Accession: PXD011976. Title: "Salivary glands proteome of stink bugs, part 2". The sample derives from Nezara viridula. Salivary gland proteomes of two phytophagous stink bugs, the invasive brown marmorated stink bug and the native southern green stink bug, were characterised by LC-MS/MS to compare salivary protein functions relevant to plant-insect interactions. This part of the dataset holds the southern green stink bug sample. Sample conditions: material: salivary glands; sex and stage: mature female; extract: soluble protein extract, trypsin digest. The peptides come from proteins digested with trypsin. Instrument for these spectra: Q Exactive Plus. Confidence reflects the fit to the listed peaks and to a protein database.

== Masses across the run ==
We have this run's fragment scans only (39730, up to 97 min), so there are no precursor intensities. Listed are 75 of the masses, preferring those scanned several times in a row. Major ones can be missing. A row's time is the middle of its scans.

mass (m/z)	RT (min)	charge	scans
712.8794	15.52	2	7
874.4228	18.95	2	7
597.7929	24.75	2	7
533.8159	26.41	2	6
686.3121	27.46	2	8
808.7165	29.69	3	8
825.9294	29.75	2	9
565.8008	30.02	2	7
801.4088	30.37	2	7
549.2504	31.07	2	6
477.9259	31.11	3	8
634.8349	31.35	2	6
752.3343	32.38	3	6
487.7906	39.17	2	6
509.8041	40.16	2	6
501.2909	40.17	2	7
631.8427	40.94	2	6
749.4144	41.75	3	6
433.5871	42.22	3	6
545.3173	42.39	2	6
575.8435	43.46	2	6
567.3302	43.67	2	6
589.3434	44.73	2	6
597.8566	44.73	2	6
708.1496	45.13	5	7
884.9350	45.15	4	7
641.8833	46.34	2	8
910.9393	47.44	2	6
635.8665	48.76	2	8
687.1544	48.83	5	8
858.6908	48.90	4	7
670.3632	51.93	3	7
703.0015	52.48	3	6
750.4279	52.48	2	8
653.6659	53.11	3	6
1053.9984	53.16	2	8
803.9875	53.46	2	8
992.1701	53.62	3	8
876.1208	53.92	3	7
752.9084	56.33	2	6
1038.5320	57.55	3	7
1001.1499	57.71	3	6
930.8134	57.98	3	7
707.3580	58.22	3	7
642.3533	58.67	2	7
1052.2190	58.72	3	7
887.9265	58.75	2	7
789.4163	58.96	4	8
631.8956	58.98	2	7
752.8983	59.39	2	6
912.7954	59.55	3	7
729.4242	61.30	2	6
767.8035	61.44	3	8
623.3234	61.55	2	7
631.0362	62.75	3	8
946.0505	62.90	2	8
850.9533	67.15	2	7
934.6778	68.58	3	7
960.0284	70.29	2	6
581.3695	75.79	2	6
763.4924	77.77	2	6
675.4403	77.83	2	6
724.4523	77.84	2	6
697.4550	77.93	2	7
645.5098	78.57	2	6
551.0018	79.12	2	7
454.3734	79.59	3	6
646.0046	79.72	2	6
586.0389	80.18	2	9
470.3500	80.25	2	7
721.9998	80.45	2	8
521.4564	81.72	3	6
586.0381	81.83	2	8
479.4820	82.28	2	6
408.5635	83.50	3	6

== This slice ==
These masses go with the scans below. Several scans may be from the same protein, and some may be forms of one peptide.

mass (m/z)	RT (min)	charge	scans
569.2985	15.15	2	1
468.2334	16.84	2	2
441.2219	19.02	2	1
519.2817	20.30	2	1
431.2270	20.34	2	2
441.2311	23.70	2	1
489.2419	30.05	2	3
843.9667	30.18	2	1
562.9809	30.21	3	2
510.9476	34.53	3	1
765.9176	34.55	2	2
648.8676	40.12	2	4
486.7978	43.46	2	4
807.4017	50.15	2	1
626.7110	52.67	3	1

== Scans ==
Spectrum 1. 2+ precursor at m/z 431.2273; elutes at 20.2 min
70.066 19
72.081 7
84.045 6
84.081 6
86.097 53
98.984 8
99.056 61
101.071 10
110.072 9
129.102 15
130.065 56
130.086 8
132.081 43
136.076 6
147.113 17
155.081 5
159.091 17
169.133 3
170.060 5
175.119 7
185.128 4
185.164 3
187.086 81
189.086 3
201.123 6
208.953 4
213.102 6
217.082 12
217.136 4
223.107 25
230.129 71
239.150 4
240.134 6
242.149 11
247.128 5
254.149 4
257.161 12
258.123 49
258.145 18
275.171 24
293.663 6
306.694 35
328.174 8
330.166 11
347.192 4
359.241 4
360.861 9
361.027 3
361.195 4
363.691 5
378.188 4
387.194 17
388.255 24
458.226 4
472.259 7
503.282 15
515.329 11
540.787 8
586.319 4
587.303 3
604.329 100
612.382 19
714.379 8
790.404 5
Putative peptide: AWTDIQK [almost certain, 99%]
Protein: Large ribosomal subunit protein uL4 C-terminal domain-containing protein (NEZAVI_LOCUS934, A0A9P0E3P1)
Fragment annotation: 604.329 = y5, 230.129 = a2, 86.097 = immonium L/I, 258.123 = b2, 388.255 = y3, 275.171 = y2, 258.145 = y2-NH3, 387.194 = y6-NH3²⁺, 147.113 = y1, 159.091 = immonium W, 129.102 = y1-H2O, 503.282 = y4, 257.161 = y2-H2O, 217.082 = TD internal, 330.166 = TDI internal, 242.149 = IQ internal, 101.071 = immonium Q, 130.086 = y1-NH3, 293.663 = y5-H2O²⁺, 84.045 = immonium Q-NH3, 84.081 = immonium K-NH3, 790.404 = y6, 458.226 = TDIQ internal, 586.319 = y5-H2O, 587.303 = y5-NH3, 189.086 = TD-CO internal

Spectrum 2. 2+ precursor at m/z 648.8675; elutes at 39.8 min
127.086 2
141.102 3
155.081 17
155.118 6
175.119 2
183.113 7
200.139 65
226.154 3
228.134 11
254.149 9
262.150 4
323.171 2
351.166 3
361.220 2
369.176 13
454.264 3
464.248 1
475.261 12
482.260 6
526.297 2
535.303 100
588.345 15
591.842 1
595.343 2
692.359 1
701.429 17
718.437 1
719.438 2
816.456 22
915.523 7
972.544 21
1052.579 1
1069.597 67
Putative peptide: NIPGVDLINVSR [almost certain, 99%]
Protein: Large ribosomal subunit protein uL4 C-terminal domain-containing protein (NEZAVI_LOCUS934, A0A9P0E3P1)
Fragment annotation: 535.303 = y10²⁺, 1069.597 = y10, 200.139 = a2, 816.456 = y7, 972.544 = y9, 155.081 = PG internal, 701.429 = y6, 588.345 = y5, 369.176 = PGVD internal, 475.261 = y4, 228.134 = b2, 254.149 = PGV internal, 915.523 = y8, 482.260 = PGVDL internal, 262.150 = y2, 127.086 = PG-CO internal, 175.119 = y1, 526.297 = y10-H2O²⁺, 595.343 = PGVDLI internal, 361.220 = y3, 591.842 = y11²⁺, 1052.579 = y10-NH3, 464.248 = b5-NH3, 692.359 = b7-NH3

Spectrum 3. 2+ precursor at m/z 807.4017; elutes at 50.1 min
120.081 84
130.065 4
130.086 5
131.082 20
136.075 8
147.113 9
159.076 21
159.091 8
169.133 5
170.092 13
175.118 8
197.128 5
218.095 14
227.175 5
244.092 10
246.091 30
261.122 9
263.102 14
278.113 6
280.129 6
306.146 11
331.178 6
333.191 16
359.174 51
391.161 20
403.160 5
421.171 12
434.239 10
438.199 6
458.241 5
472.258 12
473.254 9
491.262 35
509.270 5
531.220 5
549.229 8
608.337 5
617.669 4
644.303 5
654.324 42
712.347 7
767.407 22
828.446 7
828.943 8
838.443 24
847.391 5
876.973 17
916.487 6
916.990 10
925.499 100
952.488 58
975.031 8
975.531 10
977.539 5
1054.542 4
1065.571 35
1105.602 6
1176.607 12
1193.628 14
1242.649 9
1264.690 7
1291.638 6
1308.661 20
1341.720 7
Putative peptide: SAFDQLNALYGTWK [almost certain, 99%]
Protein: Large ribosomal subunit protein uL4 C-terminal domain-containing protein (NEZAVI_LOCUS934, A0A9P0E3P1)
Fragment annotation: 120.081 = immonium F, 952.488 = y8, 654.324 = y5, 1065.571 = y9, 491.262 = y4, 838.443 = y7, 767.407 = y6, 159.076 = b2, 131.082 = a2, 1308.661 = y11, 391.161 = FDQ internal, 333.191 = y2, 1193.628 = y10, 263.102 = FD internal, 421.171 = b4, 1176.607 = y10-NH3, 306.146 = b3, 244.092 = DQ internal, 434.239 = y3, 473.254 = y4-H2O, 147.113 = y1, 159.091 = immonium W, 549.229 = b5, 136.075 = immonium Y, 1291.638 = y11-NH3, 644.303 = b6-H2O, 847.391 = b8, 130.086 = y1-NH3, 531.220 = b5-H2O, 403.160 = b4-H2O

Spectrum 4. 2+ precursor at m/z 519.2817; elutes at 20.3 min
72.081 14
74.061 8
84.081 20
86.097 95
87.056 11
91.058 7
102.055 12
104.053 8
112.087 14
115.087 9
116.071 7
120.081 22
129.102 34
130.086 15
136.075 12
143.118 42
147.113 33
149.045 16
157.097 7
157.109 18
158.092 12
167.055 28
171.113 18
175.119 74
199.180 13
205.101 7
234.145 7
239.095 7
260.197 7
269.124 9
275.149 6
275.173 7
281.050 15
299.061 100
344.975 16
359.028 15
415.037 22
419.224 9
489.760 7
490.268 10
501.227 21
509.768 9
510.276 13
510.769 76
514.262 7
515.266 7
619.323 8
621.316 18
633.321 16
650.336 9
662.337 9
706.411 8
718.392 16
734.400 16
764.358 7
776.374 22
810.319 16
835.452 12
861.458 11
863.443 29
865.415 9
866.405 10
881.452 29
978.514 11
Putative peptide: RYVAMLER [almost certain, 99%]
Protein: Large ribosomal subunit protein uL4 C-terminal domain-containing protein (NEZAVI_LOCUS934, A0A9P0E3P1)
Fragment annotation: 86.097 = immonium L/I, 510.769 = precursor-NH3²⁺, 175.119 = y1, 863.443 = b7, 881.452 = y7, 157.109 = y1-H2O, 621.316 = b5, 734.400 = b6, 718.392 = y6, 112.087 = immonium R-NH3, 72.081 = immonium V, 510.276 = precursor-H2O²⁺, 835.452 = a7, 102.055 = immonium E, 158.092 = y1-NH3, 136.075 = immonium Y, 619.323 = y5, 706.411 = a6, 104.053 = immonium M

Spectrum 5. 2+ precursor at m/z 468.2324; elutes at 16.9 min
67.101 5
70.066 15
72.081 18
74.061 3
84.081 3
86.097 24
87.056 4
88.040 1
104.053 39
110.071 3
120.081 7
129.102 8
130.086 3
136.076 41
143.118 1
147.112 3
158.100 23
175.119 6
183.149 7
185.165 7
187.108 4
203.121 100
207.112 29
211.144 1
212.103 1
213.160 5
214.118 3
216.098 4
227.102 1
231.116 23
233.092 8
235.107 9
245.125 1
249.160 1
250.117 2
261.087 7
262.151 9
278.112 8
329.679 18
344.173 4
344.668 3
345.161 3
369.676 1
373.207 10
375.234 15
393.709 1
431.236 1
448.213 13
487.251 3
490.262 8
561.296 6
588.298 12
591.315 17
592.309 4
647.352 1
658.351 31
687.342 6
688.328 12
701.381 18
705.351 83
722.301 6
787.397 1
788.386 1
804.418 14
Putative peptide: MVNTDLSR [almost certain, 99%]
Protein: Large ribosomal subunit protein uL4 C-terminal domain-containing protein (NEZAVI_LOCUS934, A0A9P0E3P1)
Fragment annotation: 203.121 = a2, 705.351 = y6, 104.053 = immonium M, 86.097 = immonium L/I, 231.116 = b2, 72.081 = immonium V, 591.315 = y5, 375.234 = y3, 804.418 = y7, 688.328 = y6-NH3, 262.151 = y2, 490.262 = y4, 175.119 = y1, 687.342 = y6-H2O, 87.056 = immonium N, 344.173 = y6-H2O²⁺, 216.098 = NT internal, 74.061 = immonium T, 214.118 = VN internal, 345.161 = b3, 344.668 = y6-NH3²⁺, 245.125 = y2-NH3, 393.709 = y7-H2O²⁺, 787.397 = y7-NH3, 88.040 = immonium D
Likely interfering peptide: AYITNPEK (2+), giving 147.112 = y1, 235.107 = b2, 373.207 = y3, 487.251 = y4, 588.298 = y5, 701.381 = y6

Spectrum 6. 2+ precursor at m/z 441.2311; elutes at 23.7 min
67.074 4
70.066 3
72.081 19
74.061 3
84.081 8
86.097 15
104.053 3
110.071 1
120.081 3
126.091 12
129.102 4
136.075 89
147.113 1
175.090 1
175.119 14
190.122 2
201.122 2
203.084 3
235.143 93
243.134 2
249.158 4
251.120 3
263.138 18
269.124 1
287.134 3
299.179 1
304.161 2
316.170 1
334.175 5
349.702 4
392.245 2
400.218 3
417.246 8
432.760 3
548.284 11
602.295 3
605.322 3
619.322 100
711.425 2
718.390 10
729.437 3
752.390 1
Against scan 4, this peptide measures about 156.10 Da lighter. Shared peaks include scan 4's y1, y5 and y6.
Putative peptide: YVAMLER [almost certain, 99%]
Protein: Large ribosomal subunit protein uL4 C-terminal domain-containing protein (NEZAVI_LOCUS934, A0A9P0E3P1)
Fragment annotation: 619.322 = y5, 235.143 = a2, 136.075 = immonium Y, 72.081 = immonium V, 263.138 = b2, 86.097 = immonium L/I, 175.119 = y1, 548.284 = y4, 718.390 = y6, 417.246 = y3, 334.175 = b3, 203.084 = AM internal, 400.218 = y3-NH3, 104.053 = immonium M, 287.134 = y2-NH3, 602.295 = y5-NH3, 243.134 = LE internal, 304.161 = y2, 175.090 = AM-CO internal, 316.170 = AML internal

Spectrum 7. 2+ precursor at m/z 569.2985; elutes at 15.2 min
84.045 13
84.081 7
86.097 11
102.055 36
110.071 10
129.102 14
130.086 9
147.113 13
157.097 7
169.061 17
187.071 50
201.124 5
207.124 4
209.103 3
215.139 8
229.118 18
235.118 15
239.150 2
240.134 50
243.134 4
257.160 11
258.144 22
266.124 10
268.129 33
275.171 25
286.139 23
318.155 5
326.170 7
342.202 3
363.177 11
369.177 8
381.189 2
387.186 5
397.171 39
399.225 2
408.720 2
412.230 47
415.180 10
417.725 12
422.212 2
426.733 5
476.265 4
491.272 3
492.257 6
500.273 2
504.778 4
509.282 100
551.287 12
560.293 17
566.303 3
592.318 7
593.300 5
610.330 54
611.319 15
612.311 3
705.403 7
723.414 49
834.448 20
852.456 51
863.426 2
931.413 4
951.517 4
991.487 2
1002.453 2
Putative peptide: EGVELTPHQK [almost certain, 99%]
Protein: Large ribosomal subunit protein uL4 C-terminal domain-containing protein (NEZAVI_LOCUS934, A0A9P0E3P1)
Fragment annotation: 509.282 = y4, 610.330 = y5, 852.456 = y7, 187.071 = b2, 723.414 = y6, 412.230 = y3, 397.171 = b4-H2O, 102.055 = a1, 268.129 = b3-H2O, 275.171 = y2, 286.139 = b3, 258.144 = a3, 834.448 = y7-H2O, 229.118 = VE internal, 560.293 = precursor-H2O²⁺, 169.061 = b2-H2O, 235.118 = PH internal, 129.102 = y1-H2O, 84.045 = immonium E-H2O, 147.113 = y1, 417.725 = y7-H2O²⁺, 363.177 = PHQ internal, 257.160 = y2-H2O, 86.097 = immonium L/I, 415.180 = b4, 266.124 = HQ internal, 110.071 = immonium H, 130.086 = y1-NH3, 215.139 = LT internal, 705.403 = y6-H2O, 157.097 = GV internal, 592.318 = y5-H2O, 84.081 = immonium K-NH3, 492.257 = y4-NH3, 201.124 = VE-CO internal, 593.300 = y5-NH3, 426.733 = y7²⁺, 387.186 = a4, 476.265 = y8²⁺, 243.134 = EL internal, 951.517 = y8, 504.778 = y9²⁺, 207.124 = PH-CO internal, 342.202 = VEL internal, 491.272 = y4-H2O, 991.487 = b9, 863.426 = b8, 399.225 = GVEL internal

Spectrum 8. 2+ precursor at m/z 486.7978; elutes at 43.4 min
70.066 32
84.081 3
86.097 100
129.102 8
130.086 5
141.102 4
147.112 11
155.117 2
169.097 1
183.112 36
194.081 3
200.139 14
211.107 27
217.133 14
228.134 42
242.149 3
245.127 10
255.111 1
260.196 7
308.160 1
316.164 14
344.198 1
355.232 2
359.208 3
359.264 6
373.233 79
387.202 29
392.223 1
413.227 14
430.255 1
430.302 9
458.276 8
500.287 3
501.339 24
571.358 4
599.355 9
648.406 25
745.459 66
Putative peptide: LNPFAAVLK [almost certain, 99%]
Protein: Large ribosomal subunit protein uL4 C-terminal domain-containing protein (NEZAVI_LOCUS934, A0A9P0E3P1)
Fragment annotation: 86.097 = immonium L/I, 373.233 = y7²⁺, 745.459 = y7, 228.134 = b2, 70.066 = immonium P, 387.202 = PFAA internal, 211.107 = b2-NH3, 648.406 = y6, 501.339 = y5, 217.133 = PF-CO internal, 316.164 = PFA internal, 200.139 = a2, 147.112 = y1, 245.127 = PF internal, 430.302 = y4, 599.355 = PFAAVL internal, 129.102 = y1-H2O, 260.196 = y2, 359.264 = y3, 130.086 = y1-NH3, 242.149 = AAV internal, 84.081 = immonium K-NH3, 355.232 = AAVL internal, 308.160 = b3-NH3, 430.255 = y8²⁺

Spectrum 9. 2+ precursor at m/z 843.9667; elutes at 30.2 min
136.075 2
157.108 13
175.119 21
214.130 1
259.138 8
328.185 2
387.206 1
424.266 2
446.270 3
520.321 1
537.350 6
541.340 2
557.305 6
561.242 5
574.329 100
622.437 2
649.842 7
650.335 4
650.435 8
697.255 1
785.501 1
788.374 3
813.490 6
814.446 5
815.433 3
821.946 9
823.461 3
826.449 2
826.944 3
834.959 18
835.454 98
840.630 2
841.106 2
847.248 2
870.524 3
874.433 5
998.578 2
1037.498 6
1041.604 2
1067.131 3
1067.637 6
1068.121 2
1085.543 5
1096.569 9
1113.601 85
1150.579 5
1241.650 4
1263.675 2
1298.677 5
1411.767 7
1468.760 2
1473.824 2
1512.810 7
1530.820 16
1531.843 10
Putative peptide: RGPLIIYGQDQGLTR [almost certain, 99%]
Protein: Large ribosomal subunit protein uL4 C-terminal domain-containing protein (NEZAVI_LOCUS934, A0A9P0E3P1)
Fragment annotation: 574.329 = y5, 835.454 = precursor-NH3²⁺, 1113.601 = b10, 175.119 = y1, 834.959 = precursor-H2O²⁺, 1530.820 = y14, 157.108 = y1-H2O, 1096.569 = b10-NH3, 259.138 = y2-NH3, 650.435 = b6, 649.842 = b12²⁺, 1512.810 = b14, 1411.767 = b13, 537.350 = b5, 1037.498 = y9, 557.305 = b10²⁺, 813.490 = b7, 1150.579 = y10, 874.433 = y8, 1298.677 = b12, 1241.650 = b11, 446.270 = y4, 870.524 = b8, 1263.675 = y11, 998.578 = b9, 136.075 = immonium Y, 622.437 = a6, 424.266 = b4, 214.130 = b2, 785.501 = a7, 520.321 = b5-NH3

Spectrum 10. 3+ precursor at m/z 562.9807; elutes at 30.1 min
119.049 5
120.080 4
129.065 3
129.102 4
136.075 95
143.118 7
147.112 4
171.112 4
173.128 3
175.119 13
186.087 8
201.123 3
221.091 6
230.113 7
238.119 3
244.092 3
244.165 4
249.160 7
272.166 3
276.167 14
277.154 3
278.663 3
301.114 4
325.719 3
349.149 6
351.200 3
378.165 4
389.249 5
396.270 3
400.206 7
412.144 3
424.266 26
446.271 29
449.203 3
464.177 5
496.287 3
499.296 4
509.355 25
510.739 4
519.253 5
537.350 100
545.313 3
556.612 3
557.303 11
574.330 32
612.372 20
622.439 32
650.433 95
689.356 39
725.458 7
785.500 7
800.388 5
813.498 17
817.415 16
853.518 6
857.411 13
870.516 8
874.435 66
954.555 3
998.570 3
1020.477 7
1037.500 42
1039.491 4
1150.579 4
The same neutral mass as scan 9, in a different charge state and at about the same time. The peaks in common include scan 9's b9, b10²⁺, y1, y4, y5, y8, y9 and y10.
Putative peptide: RGPLIIYGQDQGLTR [almost certain, 99%]
Protein: Large ribosomal subunit protein uL4 C-terminal domain-containing protein (NEZAVI_LOCUS934, A0A9P0E3P1)
Fragment annotation: 537.350 = b5, 650.433 = b6, 136.075 = immonium Y, 874.435 = y8, 1037.500 = y9, 689.356 = y6, 574.330 = y5, 622.439 = a6, 446.271 = y4, 424.266 = b4, 509.355 = a5, 813.498 = b7, 817.415 = y7, 276.167 = y2, 857.411 = y8-NH3, 175.119 = y1, 557.303 = b10²⁺, 186.087 = GQ internal, 870.516 = b8, 785.500 = a7, 143.118 = GL-CO internal, 249.160 = IY-CO internal, 1020.477 = y9-NH3, 400.206 = y7-H2O²⁺, 221.091 = YG internal, 349.149 = YGQ internal, 389.249 = y3, 800.388 = y7-NH3, 519.253 = y9²⁺, 464.177 = YGQD internal, 301.114 = GQD internal, 171.112 = GL internal, 1150.579 = y10, 510.739 = y9-NH3²⁺, 325.719 = b6²⁺, 278.663 = y5-H2O²⁺, 244.092 = QD internal, 396.270 = a4, 998.570 = b9, 277.154 = IY internal

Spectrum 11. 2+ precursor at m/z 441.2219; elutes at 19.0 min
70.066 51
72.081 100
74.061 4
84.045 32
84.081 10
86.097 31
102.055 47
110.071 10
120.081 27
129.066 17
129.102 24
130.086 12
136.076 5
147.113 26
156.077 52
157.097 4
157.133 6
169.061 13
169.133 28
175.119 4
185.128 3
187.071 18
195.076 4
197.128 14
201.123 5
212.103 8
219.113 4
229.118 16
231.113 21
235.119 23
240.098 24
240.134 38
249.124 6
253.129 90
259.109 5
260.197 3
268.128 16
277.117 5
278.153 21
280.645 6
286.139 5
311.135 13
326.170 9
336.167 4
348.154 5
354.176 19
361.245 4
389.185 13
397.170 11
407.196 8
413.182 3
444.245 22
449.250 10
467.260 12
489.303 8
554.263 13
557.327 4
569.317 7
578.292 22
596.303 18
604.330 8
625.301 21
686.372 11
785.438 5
Compared with scan 7, the neutral mass is about 256.15 Da lighter. Shared peaks include that scan's b2 and b3. Shifted by that mass: that scan's y3 to 156.077 (y1 here), y4 to 253.129 (y2 here), y5 to 354.176 (y3 here), y6 to 467.260 (y4 here), y7 to 596.303 (y5 here).
Putative peptide: EGVELTPH [almost certain, 99%]
Protein: Large ribosomal subunit protein uL4 C-terminal domain-containing protein (NEZAVI_LOCUS934, A0A9P0E3P1)
Fragment annotation: 72.081 = immonium V, 253.129 = y2, 156.077 = y1, 70.066 = immonium P, 102.055 = a1, 84.045 = immonium E-H2O, 86.097 = immonium L/I, 129.102 = GV-CO internal, 235.119 = y2-H2O, 578.292 = y5-H2O, 354.176 = y3, 596.303 = y5, 187.071 = b2, 229.118 = VE internal, 268.128 = b3-H2O, 169.061 = b2-H2O, 467.260 = y4, 397.170 = b4-H2O, 110.071 = immonium H, 449.250 = y4-H2O, 201.123 = VE-CO internal, 286.139 = b3, 336.167 = y3-H2O, 74.061 = immonium T, 157.097 = GV internal

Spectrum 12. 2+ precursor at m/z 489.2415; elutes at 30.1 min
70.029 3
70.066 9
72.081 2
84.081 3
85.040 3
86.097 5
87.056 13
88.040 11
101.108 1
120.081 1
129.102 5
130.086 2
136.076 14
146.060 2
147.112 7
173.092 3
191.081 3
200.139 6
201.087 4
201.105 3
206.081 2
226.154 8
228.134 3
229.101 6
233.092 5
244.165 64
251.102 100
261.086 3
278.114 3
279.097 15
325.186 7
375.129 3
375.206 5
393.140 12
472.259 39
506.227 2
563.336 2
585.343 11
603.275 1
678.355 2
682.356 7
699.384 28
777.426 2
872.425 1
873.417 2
Putative peptide: DYNLPMPK [almost certain, 99%]
Protein: Large ribosomal subunit protein uL4 C-terminal domain-containing protein (NEZAVI_LOCUS934, A0A9P0E3P1)
Fragment annotation: 251.102 = a2, 244.165 = y2, 472.259 = y4, 699.384 = y6, 279.097 = b2, 136.076 = immonium Y, 87.056 = immonium N, 393.140 = b3, 585.343 = y5, 88.040 = a1, 70.066 = immonium P, 226.154 = y2-H2O, 147.112 = y1, 682.356 = y6-NH3, 325.186 = NLP internal, 200.139 = NL-CO internal, 229.101 = PM internal, 375.206 = y3, 86.097 = immonium L/I, 129.102 = y1-H2O, 375.129 = b3-H2O, 84.081 = immonium K-NH3, 201.105 = PM-CO internal, 261.086 = b2-H2O, 228.134 = NL internal, 278.114 = YN internal, 506.227 = b4, 130.086 = y1-NH3, 101.108 = immonium K, 603.275 = b5

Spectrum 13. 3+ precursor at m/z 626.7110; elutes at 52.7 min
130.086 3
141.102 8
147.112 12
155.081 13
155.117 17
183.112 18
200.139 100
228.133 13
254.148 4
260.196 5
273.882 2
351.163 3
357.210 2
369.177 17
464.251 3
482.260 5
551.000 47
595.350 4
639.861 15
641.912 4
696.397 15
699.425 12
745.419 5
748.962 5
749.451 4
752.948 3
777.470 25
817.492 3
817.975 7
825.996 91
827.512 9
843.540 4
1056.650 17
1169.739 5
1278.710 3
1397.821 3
Compared with scan 2, the neutral mass is about 581.39 Da heavier. Shared peaks include that scan's b2. Moved by the same mass, divided by the ion's charge: scan 2's y2 to 843.540 (y7 here), y4 to 1056.650 (y9 here), y5 to 1169.739 (y10 here), y10²⁺ to 825.996 (y15²⁺ here).
Putative peptide: NIPGVDLINVSRLNLLK [almost certain, 99%]
Protein: Large ribosomal subunit protein uL4 C-terminal domain-containing protein (NEZAVI_LOCUS934, A0A9P0E3P1)
Fragment annotation: 200.139 = a2, 825.996 = y15²⁺, 551.000 = y15³⁺, 777.470 = y14²⁺, 1056.650 = y9, 369.177 = PGVD internal, 639.861 = b12²⁺, 696.397 = b13²⁺, 155.081 = PG internal, 228.133 = b2, 147.112 = y1, 699.425 = y12²⁺, 482.260 = PGVDL internal, 260.196 = y2, 1169.739 = y10, 748.962 = y13²⁺, 254.148 = PGV internal, 641.912 = y11²⁺, 843.540 = y7, 130.086 = y1-NH3, 1278.710 = b12, 464.251 = b5-NH3

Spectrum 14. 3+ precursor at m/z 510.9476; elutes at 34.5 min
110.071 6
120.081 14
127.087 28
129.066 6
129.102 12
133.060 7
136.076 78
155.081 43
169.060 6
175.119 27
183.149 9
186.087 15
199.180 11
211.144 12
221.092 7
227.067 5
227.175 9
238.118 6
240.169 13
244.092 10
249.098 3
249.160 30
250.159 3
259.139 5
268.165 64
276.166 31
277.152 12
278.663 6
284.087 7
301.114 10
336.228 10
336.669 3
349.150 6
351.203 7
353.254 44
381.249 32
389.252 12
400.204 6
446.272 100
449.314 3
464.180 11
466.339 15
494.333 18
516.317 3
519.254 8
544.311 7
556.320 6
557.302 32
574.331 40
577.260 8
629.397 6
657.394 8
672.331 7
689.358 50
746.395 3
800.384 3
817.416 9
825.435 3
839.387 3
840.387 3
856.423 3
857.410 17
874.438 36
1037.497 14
Relative to scan 9, the neutral mass is about 156.10 Da lighter. Shared peaks include that scan's y1, y4, y5, y8 and y9. Moved by the same mass: scan 9's b4 to 268.165 (b3 here), b5 to 381.249 (b4 here), b6 to 494.333 (b5 here), b7 to 657.394 (b6 here).
Putative peptide: GPLIIYGQDQGLTR [almost certain, 99%]
Protein: Large ribosomal subunit protein uL4 C-terminal domain-containing protein (NEZAVI_LOCUS934, A0A9P0E3P1)
Fragment annotation: 446.272 = y4, 136.076 = immonium Y, 268.165 = b3, 689.358 = y6, 353.254 = a4, 155.081 = b2, 574.331 = y5, 874.438 = y8, 557.302 = y5-NH3, 381.249 = b4, 276.166 = y2, 249.160 = IY-CO internal, 127.087 = a2, 175.119 = y1, 494.333 = b5, 857.410 = y8-NH3, 466.339 = a5, 186.087 = GQ internal, 1037.497 = y9, 240.169 = a3, 211.144 = PL internal, 277.152 = IY internal, 389.252 = y3, 199.180 = LI-CO internal, 464.180 = YGQD internal, 244.092 = QD internal, 301.114 = GQD internal, 183.149 = PL-CO internal, 227.175 = LI internal, 817.416 = y7, 519.254 = y9²⁺, 657.394 = b6, 221.092 = YG internal, 672.331 = y6-NH3, 400.204 = y7-H2O²⁺, 629.397 = a6, 349.150 = YGQ internal, 278.663 = y5-H2O²⁺, 556.320 = y5-H2O, 259.139 = y2-NH3, 336.669 = y6-NH3²⁺, 856.423 = y8-H2O, 800.384 = y7-NH3

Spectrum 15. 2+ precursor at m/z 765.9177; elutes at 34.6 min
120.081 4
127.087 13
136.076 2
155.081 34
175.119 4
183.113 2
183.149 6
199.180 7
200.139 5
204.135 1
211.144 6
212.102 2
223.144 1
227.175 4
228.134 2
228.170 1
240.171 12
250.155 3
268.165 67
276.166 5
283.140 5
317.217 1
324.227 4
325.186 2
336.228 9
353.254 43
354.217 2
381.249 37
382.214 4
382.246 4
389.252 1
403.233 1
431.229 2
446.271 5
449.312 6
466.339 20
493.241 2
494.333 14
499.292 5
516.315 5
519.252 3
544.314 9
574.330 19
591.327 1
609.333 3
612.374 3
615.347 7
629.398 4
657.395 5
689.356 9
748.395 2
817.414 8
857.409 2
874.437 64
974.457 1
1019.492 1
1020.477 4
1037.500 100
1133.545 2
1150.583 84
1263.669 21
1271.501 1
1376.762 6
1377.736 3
The same neutral mass as scan 14, at another charge and at about the same time. Shared peaks include that scan's y3, y4, y5, y6, y7, y8, y9 and y9²⁺.
Putative peptide: GPLIIYGQDQGLTR [almost certain, 99%]
Protein: Large ribosomal subunit protein uL4 C-terminal domain-containing protein (NEZAVI_LOCUS934, A0A9P0E3P1)
Fragment annotation: 1037.500 = y9, 1150.583 = y10, 268.165 = b3, 874.437 = y8, 353.254 = a4, 381.249 = b4, 155.081 = b2, 1263.669 = y11, 466.339 = a5, 574.330 = y5, 494.333 = b5, 127.087 = a2, 240.171 = a3, 689.356 = y6, 817.414 = y7, 199.180 = LI-CO internal, 183.149 = PL-CO internal, 211.144 = PL internal, 1376.762 = y12, 446.271 = y4, 657.395 = b6, 276.166 = y2, 629.398 = a6, 175.119 = y1, 1020.477 = y9-NH3, 324.227 = PLI internal, 227.175 = LI internal, 519.252 = y9²⁺, 250.155 = b3-H2O, 857.409 = y8-NH3, 136.076 = immonium Y, 1019.492 = y9-H2O, 389.252 = y3

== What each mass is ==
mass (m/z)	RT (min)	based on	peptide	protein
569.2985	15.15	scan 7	EGVELTPHQK	Large ribosomal subunit protein uL4 C-terminal domain-containing protein (A0A9P0E3P1)
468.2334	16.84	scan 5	MVNTDLSR	Large ribosomal subunit protein uL4 C-terminal domain-containing protein (A0A9P0E3P1)
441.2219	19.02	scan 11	EGVELTPH	Large ribosomal subunit protein uL4 C-terminal domain-containing protein (A0A9P0E3P1)
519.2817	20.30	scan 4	RYVAMLER	Large ribosomal subunit protein uL4 C-terminal domain-containing protein (A0A9P0E3P1)
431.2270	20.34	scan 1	AWTDIQK	Large ribosomal subunit protein uL4 C-terminal domain-containing protein (A0A9P0E3P1)
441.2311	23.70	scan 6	YVAMLER	Large ribosomal subunit protein uL4 C-terminal domain-containing protein (A0A9P0E3P1)
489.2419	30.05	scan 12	DYNLPMPK	Large ribosomal subunit protein uL4 C-terminal domain-containing protein (A0A9P0E3P1)
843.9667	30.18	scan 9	RGPLIIYGQDQGLTR	Large ribosomal subunit protein uL4 C-terminal domain-containing protein (A0A9P0E3P1)
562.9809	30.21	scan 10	RGPLIIYGQDQGLTR	Large ribosomal subunit protein uL4 C-terminal domain-containing protein (A0A9P0E3P1)
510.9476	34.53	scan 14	GPLIIYGQDQGLTR	Large ribosomal subunit protein uL4 C-terminal domain-containing protein (A0A9P0E3P1)
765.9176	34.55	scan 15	GPLIIYGQDQGLTR	Large ribosomal subunit protein uL4 C-terminal domain-containing protein (A0A9P0E3P1)
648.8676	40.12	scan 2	NIPGVDLINVSR	Large ribosomal subunit protein uL4 C-terminal domain-containing protein (A0A9P0E3P1)
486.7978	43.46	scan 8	LNPFAAVLK	Large ribosomal subunit protein uL4 C-terminal domain-containing protein (A0A9P0E3P1)
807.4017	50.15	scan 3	SAFDQLNALYGTWK	Large ribosomal subunit protein uL4 C-terminal domain-containing protein (A0A9P0E3P1)
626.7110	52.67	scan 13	NIPGVDLINVSRLNLLK	Large ribosomal subunit protein uL4 C-terminal domain-containing protein (A0A9P0E3P1)

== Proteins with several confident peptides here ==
- Scans 1, 2, 3, 4, 5, 6, 7, 8, 9, 10, 11, 12, 13, 14 and 15: 13 peptides of Large ribosomal subunit protein uL4 C-terminal domain-containing protein (NEZAVI_LOCUS934, A0A9P0E3P1). These scans cover residues 178-184, 207-221, 225-241, 257-270, 278-293, 330-338 and 360-377 of its 427 residues.